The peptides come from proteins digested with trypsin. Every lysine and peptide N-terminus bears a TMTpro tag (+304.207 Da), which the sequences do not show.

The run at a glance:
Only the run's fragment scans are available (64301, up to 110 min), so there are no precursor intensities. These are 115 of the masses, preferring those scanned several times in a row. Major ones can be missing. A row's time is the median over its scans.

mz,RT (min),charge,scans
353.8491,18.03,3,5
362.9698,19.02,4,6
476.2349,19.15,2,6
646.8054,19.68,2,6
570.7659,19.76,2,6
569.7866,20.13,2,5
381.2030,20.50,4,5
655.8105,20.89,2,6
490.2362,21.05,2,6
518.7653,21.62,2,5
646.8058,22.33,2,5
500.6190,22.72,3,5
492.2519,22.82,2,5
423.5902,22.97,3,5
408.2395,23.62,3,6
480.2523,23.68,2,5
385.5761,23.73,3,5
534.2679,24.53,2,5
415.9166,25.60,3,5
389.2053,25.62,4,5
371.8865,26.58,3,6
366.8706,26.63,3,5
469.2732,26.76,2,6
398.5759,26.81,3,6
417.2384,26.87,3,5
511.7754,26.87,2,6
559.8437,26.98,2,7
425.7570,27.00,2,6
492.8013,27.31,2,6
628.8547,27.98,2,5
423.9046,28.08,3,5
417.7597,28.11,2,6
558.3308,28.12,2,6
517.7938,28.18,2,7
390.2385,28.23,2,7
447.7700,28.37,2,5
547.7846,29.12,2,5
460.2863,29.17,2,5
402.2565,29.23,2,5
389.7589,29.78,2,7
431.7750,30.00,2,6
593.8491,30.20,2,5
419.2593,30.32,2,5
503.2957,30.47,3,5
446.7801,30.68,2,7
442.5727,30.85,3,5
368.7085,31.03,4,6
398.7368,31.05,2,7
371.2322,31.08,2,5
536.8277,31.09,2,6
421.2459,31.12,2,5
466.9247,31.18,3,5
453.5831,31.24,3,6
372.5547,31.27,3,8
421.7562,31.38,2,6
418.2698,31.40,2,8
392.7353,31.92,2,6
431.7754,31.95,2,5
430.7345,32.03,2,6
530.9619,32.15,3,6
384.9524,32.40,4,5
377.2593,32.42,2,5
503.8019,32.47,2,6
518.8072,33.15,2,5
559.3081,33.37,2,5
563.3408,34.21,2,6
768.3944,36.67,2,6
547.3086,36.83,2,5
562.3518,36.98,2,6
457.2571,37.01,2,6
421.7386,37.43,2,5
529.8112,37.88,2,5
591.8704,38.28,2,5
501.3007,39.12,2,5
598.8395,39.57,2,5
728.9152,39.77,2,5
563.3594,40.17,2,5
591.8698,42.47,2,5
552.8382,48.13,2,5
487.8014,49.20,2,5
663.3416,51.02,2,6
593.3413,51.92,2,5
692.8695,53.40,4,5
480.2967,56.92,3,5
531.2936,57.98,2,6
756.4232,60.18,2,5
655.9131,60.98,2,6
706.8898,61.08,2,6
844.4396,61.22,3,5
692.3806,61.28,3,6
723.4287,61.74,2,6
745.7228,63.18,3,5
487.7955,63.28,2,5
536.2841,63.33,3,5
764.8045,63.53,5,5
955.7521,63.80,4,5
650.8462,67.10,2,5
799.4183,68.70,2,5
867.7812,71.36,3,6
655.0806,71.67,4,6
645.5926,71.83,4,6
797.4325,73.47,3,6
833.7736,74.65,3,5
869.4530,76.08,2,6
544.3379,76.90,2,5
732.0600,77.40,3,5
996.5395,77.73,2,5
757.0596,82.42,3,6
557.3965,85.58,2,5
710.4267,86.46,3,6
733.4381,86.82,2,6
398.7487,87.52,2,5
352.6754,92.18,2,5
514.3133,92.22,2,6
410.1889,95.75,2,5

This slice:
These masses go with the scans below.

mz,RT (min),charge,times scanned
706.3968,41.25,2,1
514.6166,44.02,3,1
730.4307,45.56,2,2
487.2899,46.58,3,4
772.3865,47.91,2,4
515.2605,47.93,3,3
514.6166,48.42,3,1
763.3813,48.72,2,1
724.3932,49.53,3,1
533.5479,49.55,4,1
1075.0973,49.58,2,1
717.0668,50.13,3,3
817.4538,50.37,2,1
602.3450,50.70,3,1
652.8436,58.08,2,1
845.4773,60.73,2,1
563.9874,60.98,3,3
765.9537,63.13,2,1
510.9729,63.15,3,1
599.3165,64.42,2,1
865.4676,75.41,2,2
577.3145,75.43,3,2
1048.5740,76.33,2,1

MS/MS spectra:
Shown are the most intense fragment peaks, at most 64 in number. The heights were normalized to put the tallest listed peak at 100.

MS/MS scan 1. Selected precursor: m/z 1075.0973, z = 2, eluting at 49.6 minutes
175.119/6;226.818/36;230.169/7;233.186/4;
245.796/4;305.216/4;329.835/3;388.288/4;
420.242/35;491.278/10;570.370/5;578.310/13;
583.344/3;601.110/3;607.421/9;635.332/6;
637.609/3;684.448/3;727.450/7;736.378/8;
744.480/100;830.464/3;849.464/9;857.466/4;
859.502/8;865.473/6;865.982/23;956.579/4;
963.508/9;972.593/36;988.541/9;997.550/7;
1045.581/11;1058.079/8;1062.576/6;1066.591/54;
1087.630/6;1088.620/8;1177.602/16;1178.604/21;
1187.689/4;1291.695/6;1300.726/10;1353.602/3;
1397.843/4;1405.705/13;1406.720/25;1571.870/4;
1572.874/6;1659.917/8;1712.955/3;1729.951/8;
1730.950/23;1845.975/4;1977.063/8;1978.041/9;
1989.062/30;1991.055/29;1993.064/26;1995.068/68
Rank 1: DASGTINVDIDHKR
Probability correct: 0.99
Fragment ions: y1+ (175.119), whole tag (305.216), b1+ (420.242), b2+ (491.278), internal-HK (570.370), b3+ (578.310), y2+ (607.421), b4+ (635.332), y3-NH3+ (727.450), b5+ (736.378), y3+ (744.480), b6+ (849.464), y4+ (859.502), y13++ (865.473), b7+ (963.508), y5+ (972.593), b8+ (1062.576), precursor-NH3++ (1066.591), y6+ (1087.630), b9+ (1177.602), b9+ isotope (1178.604), y8+ (1300.726), b11+ (1405.705), y11+ (1571.870), y11+ isotope (1572.874), y13+ (1729.951)

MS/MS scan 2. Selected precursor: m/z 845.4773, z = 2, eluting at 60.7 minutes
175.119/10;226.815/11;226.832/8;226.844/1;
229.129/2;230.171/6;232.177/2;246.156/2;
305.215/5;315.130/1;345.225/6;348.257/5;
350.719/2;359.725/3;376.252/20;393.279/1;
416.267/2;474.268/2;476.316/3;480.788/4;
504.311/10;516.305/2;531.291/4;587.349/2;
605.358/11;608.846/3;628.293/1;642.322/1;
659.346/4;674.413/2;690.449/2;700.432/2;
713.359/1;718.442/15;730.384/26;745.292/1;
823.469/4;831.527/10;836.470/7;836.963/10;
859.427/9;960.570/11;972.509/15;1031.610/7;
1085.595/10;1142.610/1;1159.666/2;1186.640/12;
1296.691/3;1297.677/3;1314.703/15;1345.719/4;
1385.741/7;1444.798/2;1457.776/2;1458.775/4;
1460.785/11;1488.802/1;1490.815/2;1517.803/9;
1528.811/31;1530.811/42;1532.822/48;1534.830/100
Rank 1: AQTILEAQGEVAR
Probability correct: 0.99
Fragment ions: y1+ (175.119), y2-NH3+ (229.129), y2+ (246.156), whole tag (305.215), internal-QGE (315.130), y3+ (345.225), a1+ (348.257), b1+ (376.252), y4+ (474.268), a2+ (476.316), b2+ (504.311), y5+ (531.291), b3-H2O+ (587.349), b3+ (605.358), y6-NH3+ (642.322), y6+ (659.346), a4+ (690.449), b4-H2O+ (700.432), y7-NH3+ (713.359), b4+ (718.442), y7+ (730.384), b5+ (831.527), precursor-H2O++ (836.470), precursor-NH3++ (836.963), y8+ (859.427), b6+ (960.570), y9+ (972.509), b7+ (1031.610), y10+ (1085.595), b8+ (1159.666), y11+ (1186.640), y12-H2O+ (1296.691), y12-NH3+ (1297.677), y12+ (1314.703), b10+ (1345.719), b11+ (1444.798)

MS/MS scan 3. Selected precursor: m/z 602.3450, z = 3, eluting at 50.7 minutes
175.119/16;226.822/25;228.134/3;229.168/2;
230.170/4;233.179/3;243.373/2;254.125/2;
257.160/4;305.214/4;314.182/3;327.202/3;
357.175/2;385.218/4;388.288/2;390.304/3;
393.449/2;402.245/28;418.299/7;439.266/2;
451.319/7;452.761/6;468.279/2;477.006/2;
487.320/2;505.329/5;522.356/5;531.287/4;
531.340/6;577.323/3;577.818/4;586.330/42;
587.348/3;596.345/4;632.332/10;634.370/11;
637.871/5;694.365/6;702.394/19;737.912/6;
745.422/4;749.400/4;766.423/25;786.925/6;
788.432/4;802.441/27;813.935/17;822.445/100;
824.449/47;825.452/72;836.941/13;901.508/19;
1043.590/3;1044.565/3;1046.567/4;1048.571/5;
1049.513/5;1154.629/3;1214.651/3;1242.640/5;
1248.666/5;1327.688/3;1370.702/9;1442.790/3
Rank 1: ISENRVGLTEAGVR
Probability correct: 0.60
Competing matches: ISENRVGITEAGVR, 0.40
Fragment ions, taking the likeliest candidate: y1+ (175.119), internal-AGV (228.134), y2-NH3+ (257.160), whole tag (305.214), y3-NH3+ (314.182), internal-EAGV (357.175), y4-NH3+ (385.218), a1+ (390.304), y4+ (402.245), b1+ (418.299), b5++ (452.761), b2-H2O+ (487.320), b2+ (505.329), y5+ (531.287), y11-H2O++ (577.323), y11-NH3++ (577.818), y11++ (586.330), b8++ (587.348), precursor-H2O+++ (596.345), y6+ (632.332), b3+ (634.370), b9++ (637.871), y13++ (694.365), b10++ (702.394), b11++ (737.912), y7+ (745.422), b12++ (766.423), y8+ (802.441), y9+ (901.508), y11-NH3+ (1154.629), y13-NH3+ (1370.702)

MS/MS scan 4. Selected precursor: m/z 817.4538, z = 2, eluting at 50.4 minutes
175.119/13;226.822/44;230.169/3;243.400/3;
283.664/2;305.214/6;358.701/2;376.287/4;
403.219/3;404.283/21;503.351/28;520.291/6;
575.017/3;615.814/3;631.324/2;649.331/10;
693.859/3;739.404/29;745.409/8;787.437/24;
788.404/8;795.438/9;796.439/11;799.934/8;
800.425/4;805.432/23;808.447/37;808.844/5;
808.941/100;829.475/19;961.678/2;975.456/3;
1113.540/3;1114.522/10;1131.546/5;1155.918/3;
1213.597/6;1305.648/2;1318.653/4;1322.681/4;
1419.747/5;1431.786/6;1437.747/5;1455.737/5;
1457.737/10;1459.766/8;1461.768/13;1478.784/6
Rank 1: VVPNDREITMR
Probability correct: 0.99
Fragment ions: y1+ (175.119), whole tag (305.214), a1+ (376.287), y6++ (403.219), b1+ (404.283), b2+ (503.351), y4+ (520.291), y10++ (615.814), y5-H2O+ (631.324), y5+ (649.331), y6-H2O+ (787.437), y6-NH3+ (788.404), y6+ (805.432), precursor-H2O++ (808.447), precursor-NH3++ (808.941), b5+ (829.475), y9-H2O+ (1113.540), y9-NH3+ (1114.522), y9+ (1131.546), y10-NH3+ (1213.597), a10+ (1431.786), b10+ (1459.766)

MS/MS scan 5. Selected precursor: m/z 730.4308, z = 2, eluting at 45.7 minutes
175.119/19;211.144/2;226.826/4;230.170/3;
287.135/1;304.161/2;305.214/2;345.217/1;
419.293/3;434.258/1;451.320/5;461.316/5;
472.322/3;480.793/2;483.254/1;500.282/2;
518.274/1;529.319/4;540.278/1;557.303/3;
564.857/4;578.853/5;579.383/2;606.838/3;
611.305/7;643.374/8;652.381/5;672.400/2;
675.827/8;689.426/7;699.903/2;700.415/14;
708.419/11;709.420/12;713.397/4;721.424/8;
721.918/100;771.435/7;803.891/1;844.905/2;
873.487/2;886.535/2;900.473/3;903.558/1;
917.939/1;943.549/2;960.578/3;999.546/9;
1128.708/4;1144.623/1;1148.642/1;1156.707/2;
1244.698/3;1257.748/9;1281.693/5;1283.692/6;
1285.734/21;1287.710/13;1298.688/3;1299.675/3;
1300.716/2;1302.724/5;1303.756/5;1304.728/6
Rank 1: RVEITGPVER
Probability correct: 0.99
Fragment ions: y1+ (175.119), y2-NH3+ (287.135), y2+ (304.161), whole tag (305.214), b1+ (461.316), b6++ (480.793), y4-NH3+ (483.254), y4+ (500.282), b7++ (529.319), y5-NH3+ (540.278), y5+ (557.303), b8++ (578.853), b9++ (643.374), b3-NH3+ (672.400), b3+ (689.426), precursor-H2O++ (721.424), precursor-NH3++ (721.918), y7+ (771.435), b5-NH3+ (886.535), y8+ (900.473), b5+ (903.558), b6-NH3+ (943.549), b6+ (960.578), y9+ (999.546), a8+ (1128.708), b8+ (1156.707), a9+ (1257.748), b9+ (1285.734)

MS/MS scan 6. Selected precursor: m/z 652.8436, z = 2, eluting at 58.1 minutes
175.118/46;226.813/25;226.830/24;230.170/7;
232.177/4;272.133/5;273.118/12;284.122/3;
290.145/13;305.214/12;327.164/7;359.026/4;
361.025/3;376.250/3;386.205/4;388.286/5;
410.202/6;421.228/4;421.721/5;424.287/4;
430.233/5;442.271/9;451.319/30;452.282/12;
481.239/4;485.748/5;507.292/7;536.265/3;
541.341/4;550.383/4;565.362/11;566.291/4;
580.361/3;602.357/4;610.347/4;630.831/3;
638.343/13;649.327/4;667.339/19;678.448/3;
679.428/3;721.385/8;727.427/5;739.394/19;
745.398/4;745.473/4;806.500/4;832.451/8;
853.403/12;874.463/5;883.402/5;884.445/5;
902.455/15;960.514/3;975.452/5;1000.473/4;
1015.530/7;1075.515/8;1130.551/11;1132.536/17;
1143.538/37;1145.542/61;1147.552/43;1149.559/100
Rank 1: FGETYIN[+0.9840]R
Probability correct: 0.99
Fragment ions: y1+ (175.118), y2-H2O+ (272.133), y2-NH3+ (273.118), y2+ (290.145), whole tag (305.214), y3-NH3+ (386.205), a1+ (424.287), b1+ (452.282), y4+ (566.291), a3+ (610.347), b3+ (638.343), y5-H2O+ (649.327), y5+ (667.339), b4-H2O+ (721.385), b4+ (739.394), y7+ (853.403), a5+ (874.463), b5-H2O+ (884.445), b5+ (902.455), b6+ (1015.530)

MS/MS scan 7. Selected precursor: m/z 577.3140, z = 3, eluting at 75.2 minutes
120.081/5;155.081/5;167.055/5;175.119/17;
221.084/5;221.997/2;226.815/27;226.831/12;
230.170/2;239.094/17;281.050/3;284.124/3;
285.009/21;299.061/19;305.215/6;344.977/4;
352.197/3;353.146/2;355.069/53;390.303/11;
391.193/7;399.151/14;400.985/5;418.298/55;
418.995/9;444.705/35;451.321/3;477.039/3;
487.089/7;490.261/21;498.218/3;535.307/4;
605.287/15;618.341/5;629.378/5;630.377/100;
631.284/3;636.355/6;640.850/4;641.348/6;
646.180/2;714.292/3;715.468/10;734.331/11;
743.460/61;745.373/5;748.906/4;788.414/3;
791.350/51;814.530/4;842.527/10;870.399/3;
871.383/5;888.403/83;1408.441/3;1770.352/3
Rank 1: LPDLVPGEDVTDR
Probability correct: 0.99
Fragment ions: internal-PG (155.081), y1+ (175.119), internal-PGE (284.124), whole tag (305.215), a1+ (390.303), y3+ (391.193), internal-PGED (399.151), b1+ (418.298), y8++ (444.705), y4+ (490.261), internal-PGEDV (498.218), y5+ (605.287), b3+ (630.377), a4+ (715.468), y6+ (734.331), b4+ (743.460), y7+ (791.350), a5+ (814.530), b5+ (842.527), y8-H2O+ (870.399), y8-NH3+ (871.383), y8+ (888.403)

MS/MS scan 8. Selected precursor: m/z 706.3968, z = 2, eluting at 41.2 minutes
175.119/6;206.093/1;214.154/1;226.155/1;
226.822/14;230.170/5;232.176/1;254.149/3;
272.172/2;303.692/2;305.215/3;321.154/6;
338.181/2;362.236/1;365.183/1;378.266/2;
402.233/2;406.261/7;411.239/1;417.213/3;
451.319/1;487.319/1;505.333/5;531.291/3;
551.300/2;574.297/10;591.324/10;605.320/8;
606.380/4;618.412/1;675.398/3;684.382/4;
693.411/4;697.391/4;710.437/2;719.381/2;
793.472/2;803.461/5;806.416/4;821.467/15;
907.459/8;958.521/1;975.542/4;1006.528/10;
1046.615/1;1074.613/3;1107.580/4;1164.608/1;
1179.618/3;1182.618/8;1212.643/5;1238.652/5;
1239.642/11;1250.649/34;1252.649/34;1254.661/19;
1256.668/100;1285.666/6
Rank 1: TVTSQPGVYR
Probability correct: 0.99
Fragment ions: y1+ (175.119), internal-PGV (254.149), whole tag (305.215), y2-NH3+ (321.154), y2+ (338.181), a1+ (378.266), b1+ (406.261), internal-PGVY (417.213), b2-H2O+ (487.319), b2+ (505.333), y5-NH3+ (574.297), y5+ (591.324), b3+ (606.380), b4-H2O+ (675.398), b4+ (693.411), precursor-H2O++ (697.391), y6+ (719.381), a5+ (793.472), b5-H2O+ (803.461), y7+ (806.416), b5+ (821.467), y8+ (907.459), b7-NH3+ (958.521), b7+ (975.542), y9+ (1006.528), a8+ (1046.615), b8+ (1074.613)

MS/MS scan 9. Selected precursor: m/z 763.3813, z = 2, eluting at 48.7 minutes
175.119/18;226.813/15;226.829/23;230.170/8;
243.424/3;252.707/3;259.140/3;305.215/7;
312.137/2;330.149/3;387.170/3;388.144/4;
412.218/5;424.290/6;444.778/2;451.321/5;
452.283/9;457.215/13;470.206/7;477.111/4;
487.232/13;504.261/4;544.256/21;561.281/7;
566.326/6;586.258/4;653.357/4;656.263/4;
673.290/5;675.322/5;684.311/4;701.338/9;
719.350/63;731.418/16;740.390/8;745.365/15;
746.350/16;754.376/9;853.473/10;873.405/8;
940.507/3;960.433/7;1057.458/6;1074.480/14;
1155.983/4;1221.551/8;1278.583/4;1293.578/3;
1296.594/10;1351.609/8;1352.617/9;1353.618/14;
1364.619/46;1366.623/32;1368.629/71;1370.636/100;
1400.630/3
Rank 1: FNSSLSED[-18.0106]GQR
Probability correct: 0.85
Fragment ions: y1+ (175.119), whole tag (305.215), a1+ (424.290), b1+ (452.283), y4+ (457.215), b2+ (566.326), y5+ (586.258), b3+ (653.357), y6-NH3+ (656.263), y6+ (673.290), b4+ (740.390), precursor-H2O++ (754.376), b5+ (853.473), y8+ (873.405), b6+ (940.507), y9+ (960.433), y10-NH3+ (1057.458), y10+ (1074.480)

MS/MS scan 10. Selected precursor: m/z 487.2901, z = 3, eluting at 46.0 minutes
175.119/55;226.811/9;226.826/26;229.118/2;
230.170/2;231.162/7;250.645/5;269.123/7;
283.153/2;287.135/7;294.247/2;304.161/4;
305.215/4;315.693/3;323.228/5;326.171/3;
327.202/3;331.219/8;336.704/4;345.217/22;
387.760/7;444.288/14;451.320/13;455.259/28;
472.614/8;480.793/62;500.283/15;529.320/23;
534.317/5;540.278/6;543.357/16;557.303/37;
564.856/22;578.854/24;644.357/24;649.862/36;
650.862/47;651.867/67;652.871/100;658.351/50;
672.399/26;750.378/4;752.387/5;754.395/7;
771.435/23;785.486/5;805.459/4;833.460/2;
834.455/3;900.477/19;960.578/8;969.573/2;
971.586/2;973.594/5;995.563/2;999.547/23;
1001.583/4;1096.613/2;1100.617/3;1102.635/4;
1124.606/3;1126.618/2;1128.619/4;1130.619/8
The same neutral mass as scan 5, in a different charge state and at about the same time. The peaks in common include that scan's b8++, y1+, y2+, y4+, y5+, y7+, y8+ and y9+.
Rank 1: RVEITGPVER
Probability correct: 0.99
Fragment ions: y1+ (175.119), internal-VE (229.118), b1++ (231.162), y4++ (250.645), y2-NH3+ (287.135), y2+ (304.161), whole tag (305.215), internal-PVE (326.171), b3-NH3++ (336.704), b3++ (345.217), b6++ (480.793), y4+ (500.283), b7++ (529.320), y5-NH3+ (540.278), b2-NH3+ (543.357), y5+ (557.303), b8++ (578.854), y6+ (658.351), b3-NH3+ (672.399), y7+ (771.435), b4-NH3+ (785.486), y8+ (900.477), b6+ (960.578), y9+ (999.547)

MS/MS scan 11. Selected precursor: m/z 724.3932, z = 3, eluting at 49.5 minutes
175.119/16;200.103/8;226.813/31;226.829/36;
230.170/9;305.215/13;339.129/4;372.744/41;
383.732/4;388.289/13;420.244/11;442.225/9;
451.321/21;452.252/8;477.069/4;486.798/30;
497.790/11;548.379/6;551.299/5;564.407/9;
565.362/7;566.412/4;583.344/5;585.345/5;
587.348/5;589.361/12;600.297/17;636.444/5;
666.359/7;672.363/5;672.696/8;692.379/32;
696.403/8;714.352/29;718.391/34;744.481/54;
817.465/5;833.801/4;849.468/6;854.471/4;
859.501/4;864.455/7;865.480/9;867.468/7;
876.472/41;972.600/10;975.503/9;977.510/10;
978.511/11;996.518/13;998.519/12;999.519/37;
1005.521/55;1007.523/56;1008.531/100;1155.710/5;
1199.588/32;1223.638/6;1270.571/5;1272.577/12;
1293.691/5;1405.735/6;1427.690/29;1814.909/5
Relative to scan 1, the neutral mass is about 21.98 Da heavier. Recurring here: that scan's b1+, b6+, y1+, y3+, y4+ and y5+. Shifted by that mass, divided by the ion's charge: scan 1's b9+ to 1199.588, b11+ to 1427.690, y13++ to 876.472.
Rank 1: DASGTINVDIDHKR and a sodium ion in place of a proton (+21.982 Da), position not fixed by the fragments
Probability correct: 0.90
Fragment ions: y1+ (175.119), whole tag (305.215), y3++ (372.744), b1+ (420.244), y5++ (486.798), y9++ (718.391), y3+ (744.481), b6+ (849.468), y4+ (859.501), y13-H2O++ (867.468), y13++ (876.472), y5+ (972.600), b9+ (1199.588), b11+ (1427.690)

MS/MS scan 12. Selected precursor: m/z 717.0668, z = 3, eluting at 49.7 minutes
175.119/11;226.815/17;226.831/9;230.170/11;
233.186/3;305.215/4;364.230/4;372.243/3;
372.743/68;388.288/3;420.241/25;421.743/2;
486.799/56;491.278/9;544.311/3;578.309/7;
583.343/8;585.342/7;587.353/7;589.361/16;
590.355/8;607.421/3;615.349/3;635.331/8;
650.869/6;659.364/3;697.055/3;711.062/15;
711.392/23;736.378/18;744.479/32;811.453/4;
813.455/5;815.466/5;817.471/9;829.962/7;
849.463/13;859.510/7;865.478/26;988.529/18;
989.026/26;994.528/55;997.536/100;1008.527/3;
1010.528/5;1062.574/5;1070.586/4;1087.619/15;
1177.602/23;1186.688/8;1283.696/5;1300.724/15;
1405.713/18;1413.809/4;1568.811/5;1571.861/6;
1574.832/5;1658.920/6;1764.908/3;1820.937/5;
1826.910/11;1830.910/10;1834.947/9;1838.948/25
The same neutral mass as scan 1, in a different charge state and at about the same time. Shared peaks include that scan's b11+, y1+, y2+, y3+, y4+, y6+, y8+ and y13++.
Rank 1: DASGTINVDIDHKR
Probability correct: 0.99
Fragment ions: y1+ (175.119), whole tag (305.215), y3-NH3++ (364.230), y3++ (372.743), b1+ (420.241), y4-NH3++ (421.743), y5++ (486.799), b2+ (491.278), y6++ (544.311), b3+ (578.309), y2+ (607.421), b4+ (635.331), y8++ (650.869), precursor-H2O+++ (711.062), precursor-NH3+++ (711.392), b5+ (736.378), y3+ (744.479), y12++ (829.962), b6+ (849.463), y4+ (859.510), y13++ (865.478), b8+ (1062.574), y6-NH3+ (1070.586), y6+ (1087.619), b9+ (1177.602), y7+ (1186.688), y8-NH3+ (1283.696), y8+ (1300.724), b11+ (1405.713), y9+ (1413.809), y12+ (1658.920)

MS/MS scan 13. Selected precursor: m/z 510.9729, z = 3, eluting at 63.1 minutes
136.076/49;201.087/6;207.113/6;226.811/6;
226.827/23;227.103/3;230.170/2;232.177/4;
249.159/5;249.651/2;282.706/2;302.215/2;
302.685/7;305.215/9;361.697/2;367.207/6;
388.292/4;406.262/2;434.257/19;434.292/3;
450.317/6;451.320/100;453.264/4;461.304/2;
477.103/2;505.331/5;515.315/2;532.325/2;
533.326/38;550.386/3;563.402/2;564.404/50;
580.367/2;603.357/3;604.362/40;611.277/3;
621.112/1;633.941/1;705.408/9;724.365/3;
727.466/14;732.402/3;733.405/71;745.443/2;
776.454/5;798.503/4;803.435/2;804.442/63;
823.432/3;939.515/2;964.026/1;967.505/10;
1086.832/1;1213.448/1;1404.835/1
Rank 1: EVAEAYLK
Probability correct: 0.99
Fragment ions: immonium Y (136.076), internal-AE (201.087), y2++ (282.706), whole tag (305.215), a1+ (406.262), b1+ (434.257), y1-NH3+ (434.292), y1+ (451.320), a2+ (505.331), b2-H2O+ (515.315), b2+ (533.326), y2+ (564.404), b3+ (604.362), a4+ (705.408), y3+ (727.466), b4+ (733.405), y4+ (798.503), b5+ (804.442), a6+ (939.515), b6+ (967.505)

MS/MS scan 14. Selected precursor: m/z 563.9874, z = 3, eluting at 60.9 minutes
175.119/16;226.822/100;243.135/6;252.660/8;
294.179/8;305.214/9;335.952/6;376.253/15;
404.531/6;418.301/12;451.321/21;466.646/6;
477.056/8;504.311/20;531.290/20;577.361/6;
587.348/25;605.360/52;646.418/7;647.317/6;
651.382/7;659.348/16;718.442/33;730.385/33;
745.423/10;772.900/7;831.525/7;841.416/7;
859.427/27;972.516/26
The same neutral mass as scan 2, at another charge and at about the same time. Recurring here: scan 2's b4+, b5+, y1+, y5+, y6+, y7+, y8+ and y9+.
Rank 1: AQTILEAQGEVAR
Probability correct: 0.99
Fragment ions: y1+ (175.119), internal-LE (243.135), whole tag (305.214), b1+ (376.253), b2+ (504.311), y5+ (531.290), a3+ (577.361), b3-H2O+ (587.348), b3+ (605.360), y6+ (659.348), b4+ (718.442), y7+ (730.385), b5+ (831.525), y8-H2O+ (841.416), y8+ (859.427), y9+ (972.516)

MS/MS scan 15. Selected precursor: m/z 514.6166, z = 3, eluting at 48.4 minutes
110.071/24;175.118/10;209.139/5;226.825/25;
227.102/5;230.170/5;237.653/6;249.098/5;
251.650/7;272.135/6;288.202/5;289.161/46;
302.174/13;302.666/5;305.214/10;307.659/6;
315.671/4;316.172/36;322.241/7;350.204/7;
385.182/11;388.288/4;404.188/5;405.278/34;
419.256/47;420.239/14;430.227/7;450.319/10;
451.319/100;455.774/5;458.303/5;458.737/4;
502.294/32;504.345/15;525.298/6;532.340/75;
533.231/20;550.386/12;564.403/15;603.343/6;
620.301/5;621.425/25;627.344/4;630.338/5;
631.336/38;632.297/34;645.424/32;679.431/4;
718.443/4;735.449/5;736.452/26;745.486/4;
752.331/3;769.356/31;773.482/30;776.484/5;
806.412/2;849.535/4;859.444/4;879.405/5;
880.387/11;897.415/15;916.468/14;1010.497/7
Rank 1: NIIQHVEN[+0.9840]NR
Probability correct: 0.99
Fragment ions: immonium H (110.071), y1+ (175.118), y2-NH3+ (272.135), y2+ (289.161), whole tag (305.214), y6++ (385.182), y3+ (404.188), b1+ (419.256), b5++ (455.774), a2+ (504.345), b2+ (532.340), y4+ (533.231), b8++ (627.344), y5+ (632.297), b3+ (645.424), a4+ (745.486), y6-NH3+ (752.331), y6+ (769.356), b4+ (773.482), y7-H2O+ (879.405), y7-NH3+ (880.387), y7+ (897.415), y8+ (1010.497)

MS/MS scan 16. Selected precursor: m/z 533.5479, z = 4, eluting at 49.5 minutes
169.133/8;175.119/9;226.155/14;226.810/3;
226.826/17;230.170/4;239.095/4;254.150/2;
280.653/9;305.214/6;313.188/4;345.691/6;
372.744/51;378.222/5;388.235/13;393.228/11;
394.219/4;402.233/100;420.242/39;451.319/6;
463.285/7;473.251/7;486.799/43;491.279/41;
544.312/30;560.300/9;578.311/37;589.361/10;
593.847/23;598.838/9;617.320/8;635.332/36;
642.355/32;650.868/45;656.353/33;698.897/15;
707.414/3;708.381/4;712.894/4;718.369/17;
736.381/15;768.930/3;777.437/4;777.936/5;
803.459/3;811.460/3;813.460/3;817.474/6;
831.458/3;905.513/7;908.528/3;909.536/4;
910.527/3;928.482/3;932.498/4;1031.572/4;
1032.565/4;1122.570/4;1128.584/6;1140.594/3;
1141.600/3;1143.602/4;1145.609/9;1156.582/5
Against scan 12, this peptide measures about 18.02 Da lighter. Shared peaks include that scan's b2+, b3+, b4+, y1+, y3++, y5++, y6++ and y8++. Shifted by that mass: that scan's b5+ to 718.369, b6+ to 831.458.
Rank 1: DASGT[-18.0106]INVDIDHKR
Probability correct: 0.70
Fragment ions: y1+ (175.119), internal-GT[-18.0106]I (254.150), whole tag (305.214), y3++ (372.744), b1+ (420.242), a2+ (463.285), y5++ (486.799), b2+ (491.279), y6++ (544.312), b3-H2O+ (560.300), b3+ (578.311), y7++ (593.847), b4-H2O+ (617.320), b4+ (635.332), y8-NH3++ (642.355), y8++ (650.868), y9-NH3++ (698.897), y9++ (707.414), b5+ (718.369), y11-NH3++ (768.930), y11++ (777.437), y11++ isotope (777.936), a6+ (803.459), b6+ (831.458)

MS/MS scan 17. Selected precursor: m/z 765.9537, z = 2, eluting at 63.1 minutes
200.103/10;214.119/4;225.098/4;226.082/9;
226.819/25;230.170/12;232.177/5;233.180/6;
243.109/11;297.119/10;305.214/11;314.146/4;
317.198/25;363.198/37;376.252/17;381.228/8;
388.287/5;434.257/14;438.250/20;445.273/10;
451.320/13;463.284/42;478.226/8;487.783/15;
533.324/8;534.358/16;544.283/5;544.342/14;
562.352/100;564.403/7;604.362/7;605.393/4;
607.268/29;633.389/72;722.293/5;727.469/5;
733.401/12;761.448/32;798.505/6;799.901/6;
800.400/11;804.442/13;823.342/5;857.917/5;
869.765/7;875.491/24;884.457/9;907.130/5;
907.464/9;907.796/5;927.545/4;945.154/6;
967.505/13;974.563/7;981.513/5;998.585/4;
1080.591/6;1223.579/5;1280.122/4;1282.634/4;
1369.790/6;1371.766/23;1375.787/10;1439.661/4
The same neutral mass as scan 13, in a different charge state and at about the same time. The peaks in common include that scan's b3+, b4+, b5+, b6+, y1+, y2+, y3+ and y4+.
Rank 1: EVAEAYLK
Probability correct: 0.90
Fragment ions: whole tag (305.214), b1+ (434.257), y1+ (451.320), b2+ (533.324), y2+ (564.403), b3+ (604.362), y3+ (727.469), b4+ (733.401), y4+ (798.505), b5+ (804.442), y5+ (927.545), b6+ (967.505), y6+ (998.585), b7+ (1080.591)

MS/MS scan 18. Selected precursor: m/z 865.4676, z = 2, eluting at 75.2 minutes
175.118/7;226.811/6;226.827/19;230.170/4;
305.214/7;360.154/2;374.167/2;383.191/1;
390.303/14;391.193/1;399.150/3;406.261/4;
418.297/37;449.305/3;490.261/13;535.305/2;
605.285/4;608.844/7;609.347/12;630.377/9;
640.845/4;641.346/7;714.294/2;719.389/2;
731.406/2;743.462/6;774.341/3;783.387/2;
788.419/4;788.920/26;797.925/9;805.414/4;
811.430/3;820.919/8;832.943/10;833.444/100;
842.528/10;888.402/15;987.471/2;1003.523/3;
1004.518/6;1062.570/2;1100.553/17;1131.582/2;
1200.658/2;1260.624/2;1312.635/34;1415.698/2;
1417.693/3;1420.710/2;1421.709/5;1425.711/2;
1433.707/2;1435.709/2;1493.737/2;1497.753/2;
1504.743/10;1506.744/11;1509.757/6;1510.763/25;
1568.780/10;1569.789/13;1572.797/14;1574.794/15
Same neutral mass as scan 7, in a different charge state and at about the same time. The peaks in common include scan 7's b3+, b4+, b5+, y1+, y3+, y4+, y5+ and y8+.
Rank 1: LPDLVPGEDVTDR
Probability correct: 0.99
Fragment ions: y1+ (175.118), whole tag (305.214), y3-NH3+ (374.167), internal-VPGE (383.191), a1+ (390.303), y3+ (391.193), internal-PGED (399.150), b1+ (418.297), y4+ (490.261), y5+ (605.285), b3+ (630.377), b4+ (743.462), b5+ (842.528), y8+ (888.402), y9+ (987.471), y10+ (1100.553), y12+ (1312.635)

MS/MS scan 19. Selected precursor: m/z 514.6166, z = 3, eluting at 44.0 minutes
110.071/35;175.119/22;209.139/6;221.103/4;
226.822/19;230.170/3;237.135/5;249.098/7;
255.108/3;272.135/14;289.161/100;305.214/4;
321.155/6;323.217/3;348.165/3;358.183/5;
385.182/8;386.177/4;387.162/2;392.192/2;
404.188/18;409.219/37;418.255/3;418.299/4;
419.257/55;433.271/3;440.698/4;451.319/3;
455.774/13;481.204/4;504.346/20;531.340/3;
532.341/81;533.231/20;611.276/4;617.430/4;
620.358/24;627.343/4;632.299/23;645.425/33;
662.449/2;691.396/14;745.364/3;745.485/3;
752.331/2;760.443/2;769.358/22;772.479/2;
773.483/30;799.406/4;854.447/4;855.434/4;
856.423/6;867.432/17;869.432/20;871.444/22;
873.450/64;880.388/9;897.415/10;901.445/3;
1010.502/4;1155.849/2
The same precursor as scan 15, but 4 min earlier. Shared peaks include that scan's y2+, y3+, y4+, y5+, y6+, y6++, y7+ and y8+.
Rank 1: NIIQHVEN[+0.9840]NR
Probability correct: 0.99
Fragment ions: immonium H (110.071), y1+ (175.119), internal-HV-CO (209.139), internal-HV (237.135), y2-NH3+ (272.135), y2+ (289.161), whole tag (305.214), y6++ (385.182), y3-H2O+ (386.177), y3-NH3+ (387.162), y3+ (404.188), b1+ (419.257), y7-NH3++ (440.698), b5++ (455.774), internal-HVEN[+0.9840] (481.204), a2+ (504.346), b2+ (532.341), y4+ (533.231), a3+ (617.430), b8++ (627.343), y5+ (632.299), b3+ (645.425), a4+ (745.485), y6-NH3+ (752.331), y6+ (769.358), b4+ (773.483), y7-NH3+ (880.388), y7+ (897.415), y8+ (1010.502)

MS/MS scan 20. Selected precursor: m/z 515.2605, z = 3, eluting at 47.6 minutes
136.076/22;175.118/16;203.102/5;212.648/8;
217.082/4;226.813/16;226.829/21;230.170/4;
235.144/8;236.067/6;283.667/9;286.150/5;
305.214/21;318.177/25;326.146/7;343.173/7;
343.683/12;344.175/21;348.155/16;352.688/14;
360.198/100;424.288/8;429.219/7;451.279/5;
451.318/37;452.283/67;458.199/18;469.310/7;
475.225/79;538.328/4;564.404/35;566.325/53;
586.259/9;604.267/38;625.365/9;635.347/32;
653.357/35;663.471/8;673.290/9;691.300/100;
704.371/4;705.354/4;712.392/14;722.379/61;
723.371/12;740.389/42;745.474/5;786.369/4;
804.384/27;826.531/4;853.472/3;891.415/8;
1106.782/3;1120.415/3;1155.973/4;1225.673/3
Relative to scan 9, this peptide measures about 18.01 Da heavier. Shared peaks include that scan's b1+, b2+, b3+, b4+, b5+ and y1+. Shifted by that mass: that scan's y4+ to 475.225, y5+ to 604.267, y6+ to 691.300, y8+ to 891.415.
Rank 1: FNSSLSEDGQR
Probability correct: 0.99
Fragment ions: y1+ (175.118), internal-SE (217.082), y2-NH3+ (286.150), whole tag (305.214), y3-NH3+ (343.173), y3+ (360.198), a1+ (424.288), b1+ (452.283), y4-NH3+ (458.199), y4+ (475.225), a2+ (538.328), b2+ (566.325), y5-H2O+ (586.259), y5+ (604.267), a3+ (625.365), b3-H2O+ (635.347), b3+ (653.357), y6-H2O+ (673.290), y6+ (691.300), a4+ (712.392), b4-H2O+ (722.379), b4+ (740.389), y7-H2O+ (786.369), y7+ (804.384), b5+ (853.472), y8+ (891.415)

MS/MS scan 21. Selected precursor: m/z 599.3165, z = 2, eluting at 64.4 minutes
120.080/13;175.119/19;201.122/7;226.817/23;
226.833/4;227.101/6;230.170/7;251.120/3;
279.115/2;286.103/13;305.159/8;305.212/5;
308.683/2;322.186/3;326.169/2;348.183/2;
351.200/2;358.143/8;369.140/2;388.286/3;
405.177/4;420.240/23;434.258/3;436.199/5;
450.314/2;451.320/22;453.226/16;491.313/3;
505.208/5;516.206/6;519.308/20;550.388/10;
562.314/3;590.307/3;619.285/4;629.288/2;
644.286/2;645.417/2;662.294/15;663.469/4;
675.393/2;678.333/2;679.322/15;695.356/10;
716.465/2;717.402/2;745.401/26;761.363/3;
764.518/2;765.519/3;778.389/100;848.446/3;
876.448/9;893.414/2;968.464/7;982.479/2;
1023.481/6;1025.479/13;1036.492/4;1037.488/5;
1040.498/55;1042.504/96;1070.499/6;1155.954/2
Rank 1: DVPEMFR
Probability correct: 0.95
Fragment ions: immonium F (120.080), y1+ (175.119), internal-PE (227.101), internal-MF-CO (251.120), internal-MF (279.115), y2-NH3+ (305.159), whole tag (305.212), y2+ (322.186), internal-VPE (326.169), internal-PEM (358.143), b1+ (420.240), y3-NH3+ (436.199), y3+ (453.226), a2+ (491.313), internal-PEMF (505.208), b2+ (519.308), precursor-H2O++ (590.307), y5-NH3+ (662.294), y5+ (679.322), b4+ (745.401), y6-NH3+ (761.363), y6+ (778.389), a5+ (848.446), b5+ (876.448)

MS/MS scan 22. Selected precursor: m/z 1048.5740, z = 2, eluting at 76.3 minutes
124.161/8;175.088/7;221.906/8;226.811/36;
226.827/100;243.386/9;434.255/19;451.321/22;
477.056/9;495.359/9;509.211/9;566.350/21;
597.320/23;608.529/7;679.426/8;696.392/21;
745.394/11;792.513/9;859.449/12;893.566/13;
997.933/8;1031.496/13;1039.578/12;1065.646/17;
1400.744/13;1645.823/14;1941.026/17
Rank 1: EYVYGDTATLLDK
Probability correct: 0.99
Fragment ions: b1+ (434.255), y1+ (451.321), y2+ (566.350), b2+ (597.320), y3+ (679.426), b3+ (696.392), y4+ (792.513), b4+ (859.449), y5+ (893.566), b6+ (1031.496), precursor-H2O++ (1039.578), y7+ (1065.646), y10+ (1400.744), b12+ (1645.823)

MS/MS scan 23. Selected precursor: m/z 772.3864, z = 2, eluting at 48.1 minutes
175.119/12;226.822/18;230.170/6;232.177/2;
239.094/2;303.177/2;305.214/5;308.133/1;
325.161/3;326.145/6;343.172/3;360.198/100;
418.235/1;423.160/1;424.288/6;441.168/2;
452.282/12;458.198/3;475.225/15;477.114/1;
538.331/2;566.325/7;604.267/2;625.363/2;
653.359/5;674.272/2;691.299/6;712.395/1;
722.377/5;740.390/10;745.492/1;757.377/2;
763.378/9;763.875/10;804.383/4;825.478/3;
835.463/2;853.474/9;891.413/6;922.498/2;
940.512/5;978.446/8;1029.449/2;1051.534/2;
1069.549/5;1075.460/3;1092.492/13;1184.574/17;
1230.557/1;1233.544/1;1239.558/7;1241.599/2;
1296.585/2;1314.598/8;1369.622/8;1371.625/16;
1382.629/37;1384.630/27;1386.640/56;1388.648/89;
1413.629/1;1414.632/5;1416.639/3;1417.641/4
The same neutral mass as scan 20, at another charge. Shared peaks include scan 20's b5+, y1+, y3+, y4+, y5+, y6+, y7+ and y8+.
Rank 1: FNSSLSEDGQR
Probability correct: 0.99
Fragment ions: y1+ (175.119), y2+ (303.177), whole tag (305.214), y3-NH3+ (343.172), y3+ (360.198), a1+ (424.288), b1+ (452.282), y4-NH3+ (458.198), y4+ (475.225), a2+ (538.331), b2+ (566.325), y5+ (604.267), a3+ (625.363), b3+ (653.359), y6-NH3+ (674.272), y6+ (691.299), a4+ (712.395), b4-H2O+ (722.377), b4+ (740.390), precursor-H2O++ (763.378), precursor-NH3++ (763.875), y7+ (804.383), a5+ (825.478), b5-H2O+ (835.463), b5+ (853.474), y8+ (891.413), b6-H2O+ (922.498), b6+ (940.512), y9+ (978.446), b7-H2O+ (1051.534), b7+ (1069.549), y10-NH3+ (1075.460), y10+ (1092.492), b8+ (1184.574), b9+ (1241.599)

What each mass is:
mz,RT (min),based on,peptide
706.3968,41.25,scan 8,TVTSQPGVYR
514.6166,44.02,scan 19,NIIQHVEN[+0.9840]NR
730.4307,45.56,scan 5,RVEITGPVER
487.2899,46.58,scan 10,RVEITGPVER
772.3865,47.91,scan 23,FNSSLSEDGQR
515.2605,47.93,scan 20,FNSSLSEDGQR
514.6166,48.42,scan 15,NIIQHVEN[+0.9840]NR
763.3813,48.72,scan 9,FNSSLSED[-18.0106]GQR
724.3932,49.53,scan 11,"DASGTINVDIDHKR plus a sodium ion in place of a proton (+21.982 Da), site not determined"
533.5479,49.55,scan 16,DASGT[-18.0106]INVDIDHKR (uncertain)
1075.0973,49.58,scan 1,DASGTINVDIDHKR
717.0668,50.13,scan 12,DASGTINVDIDHKR
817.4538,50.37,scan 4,VVPNDREITMR
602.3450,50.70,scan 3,ISENRVGLTEAGVR (I or L uncertain)
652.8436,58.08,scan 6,FGETYIN[+0.9840]R
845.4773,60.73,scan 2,AQTILEAQGEVAR
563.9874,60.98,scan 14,AQTILEAQGEVAR
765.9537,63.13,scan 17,EVAEAYLK
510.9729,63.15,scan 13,EVAEAYLK
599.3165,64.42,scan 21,DVPEMFR
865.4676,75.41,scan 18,LPDLVPGEDVTDR
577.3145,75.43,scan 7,LPDLVPGEDVTDR
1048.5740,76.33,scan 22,EYVYGDTATLLDK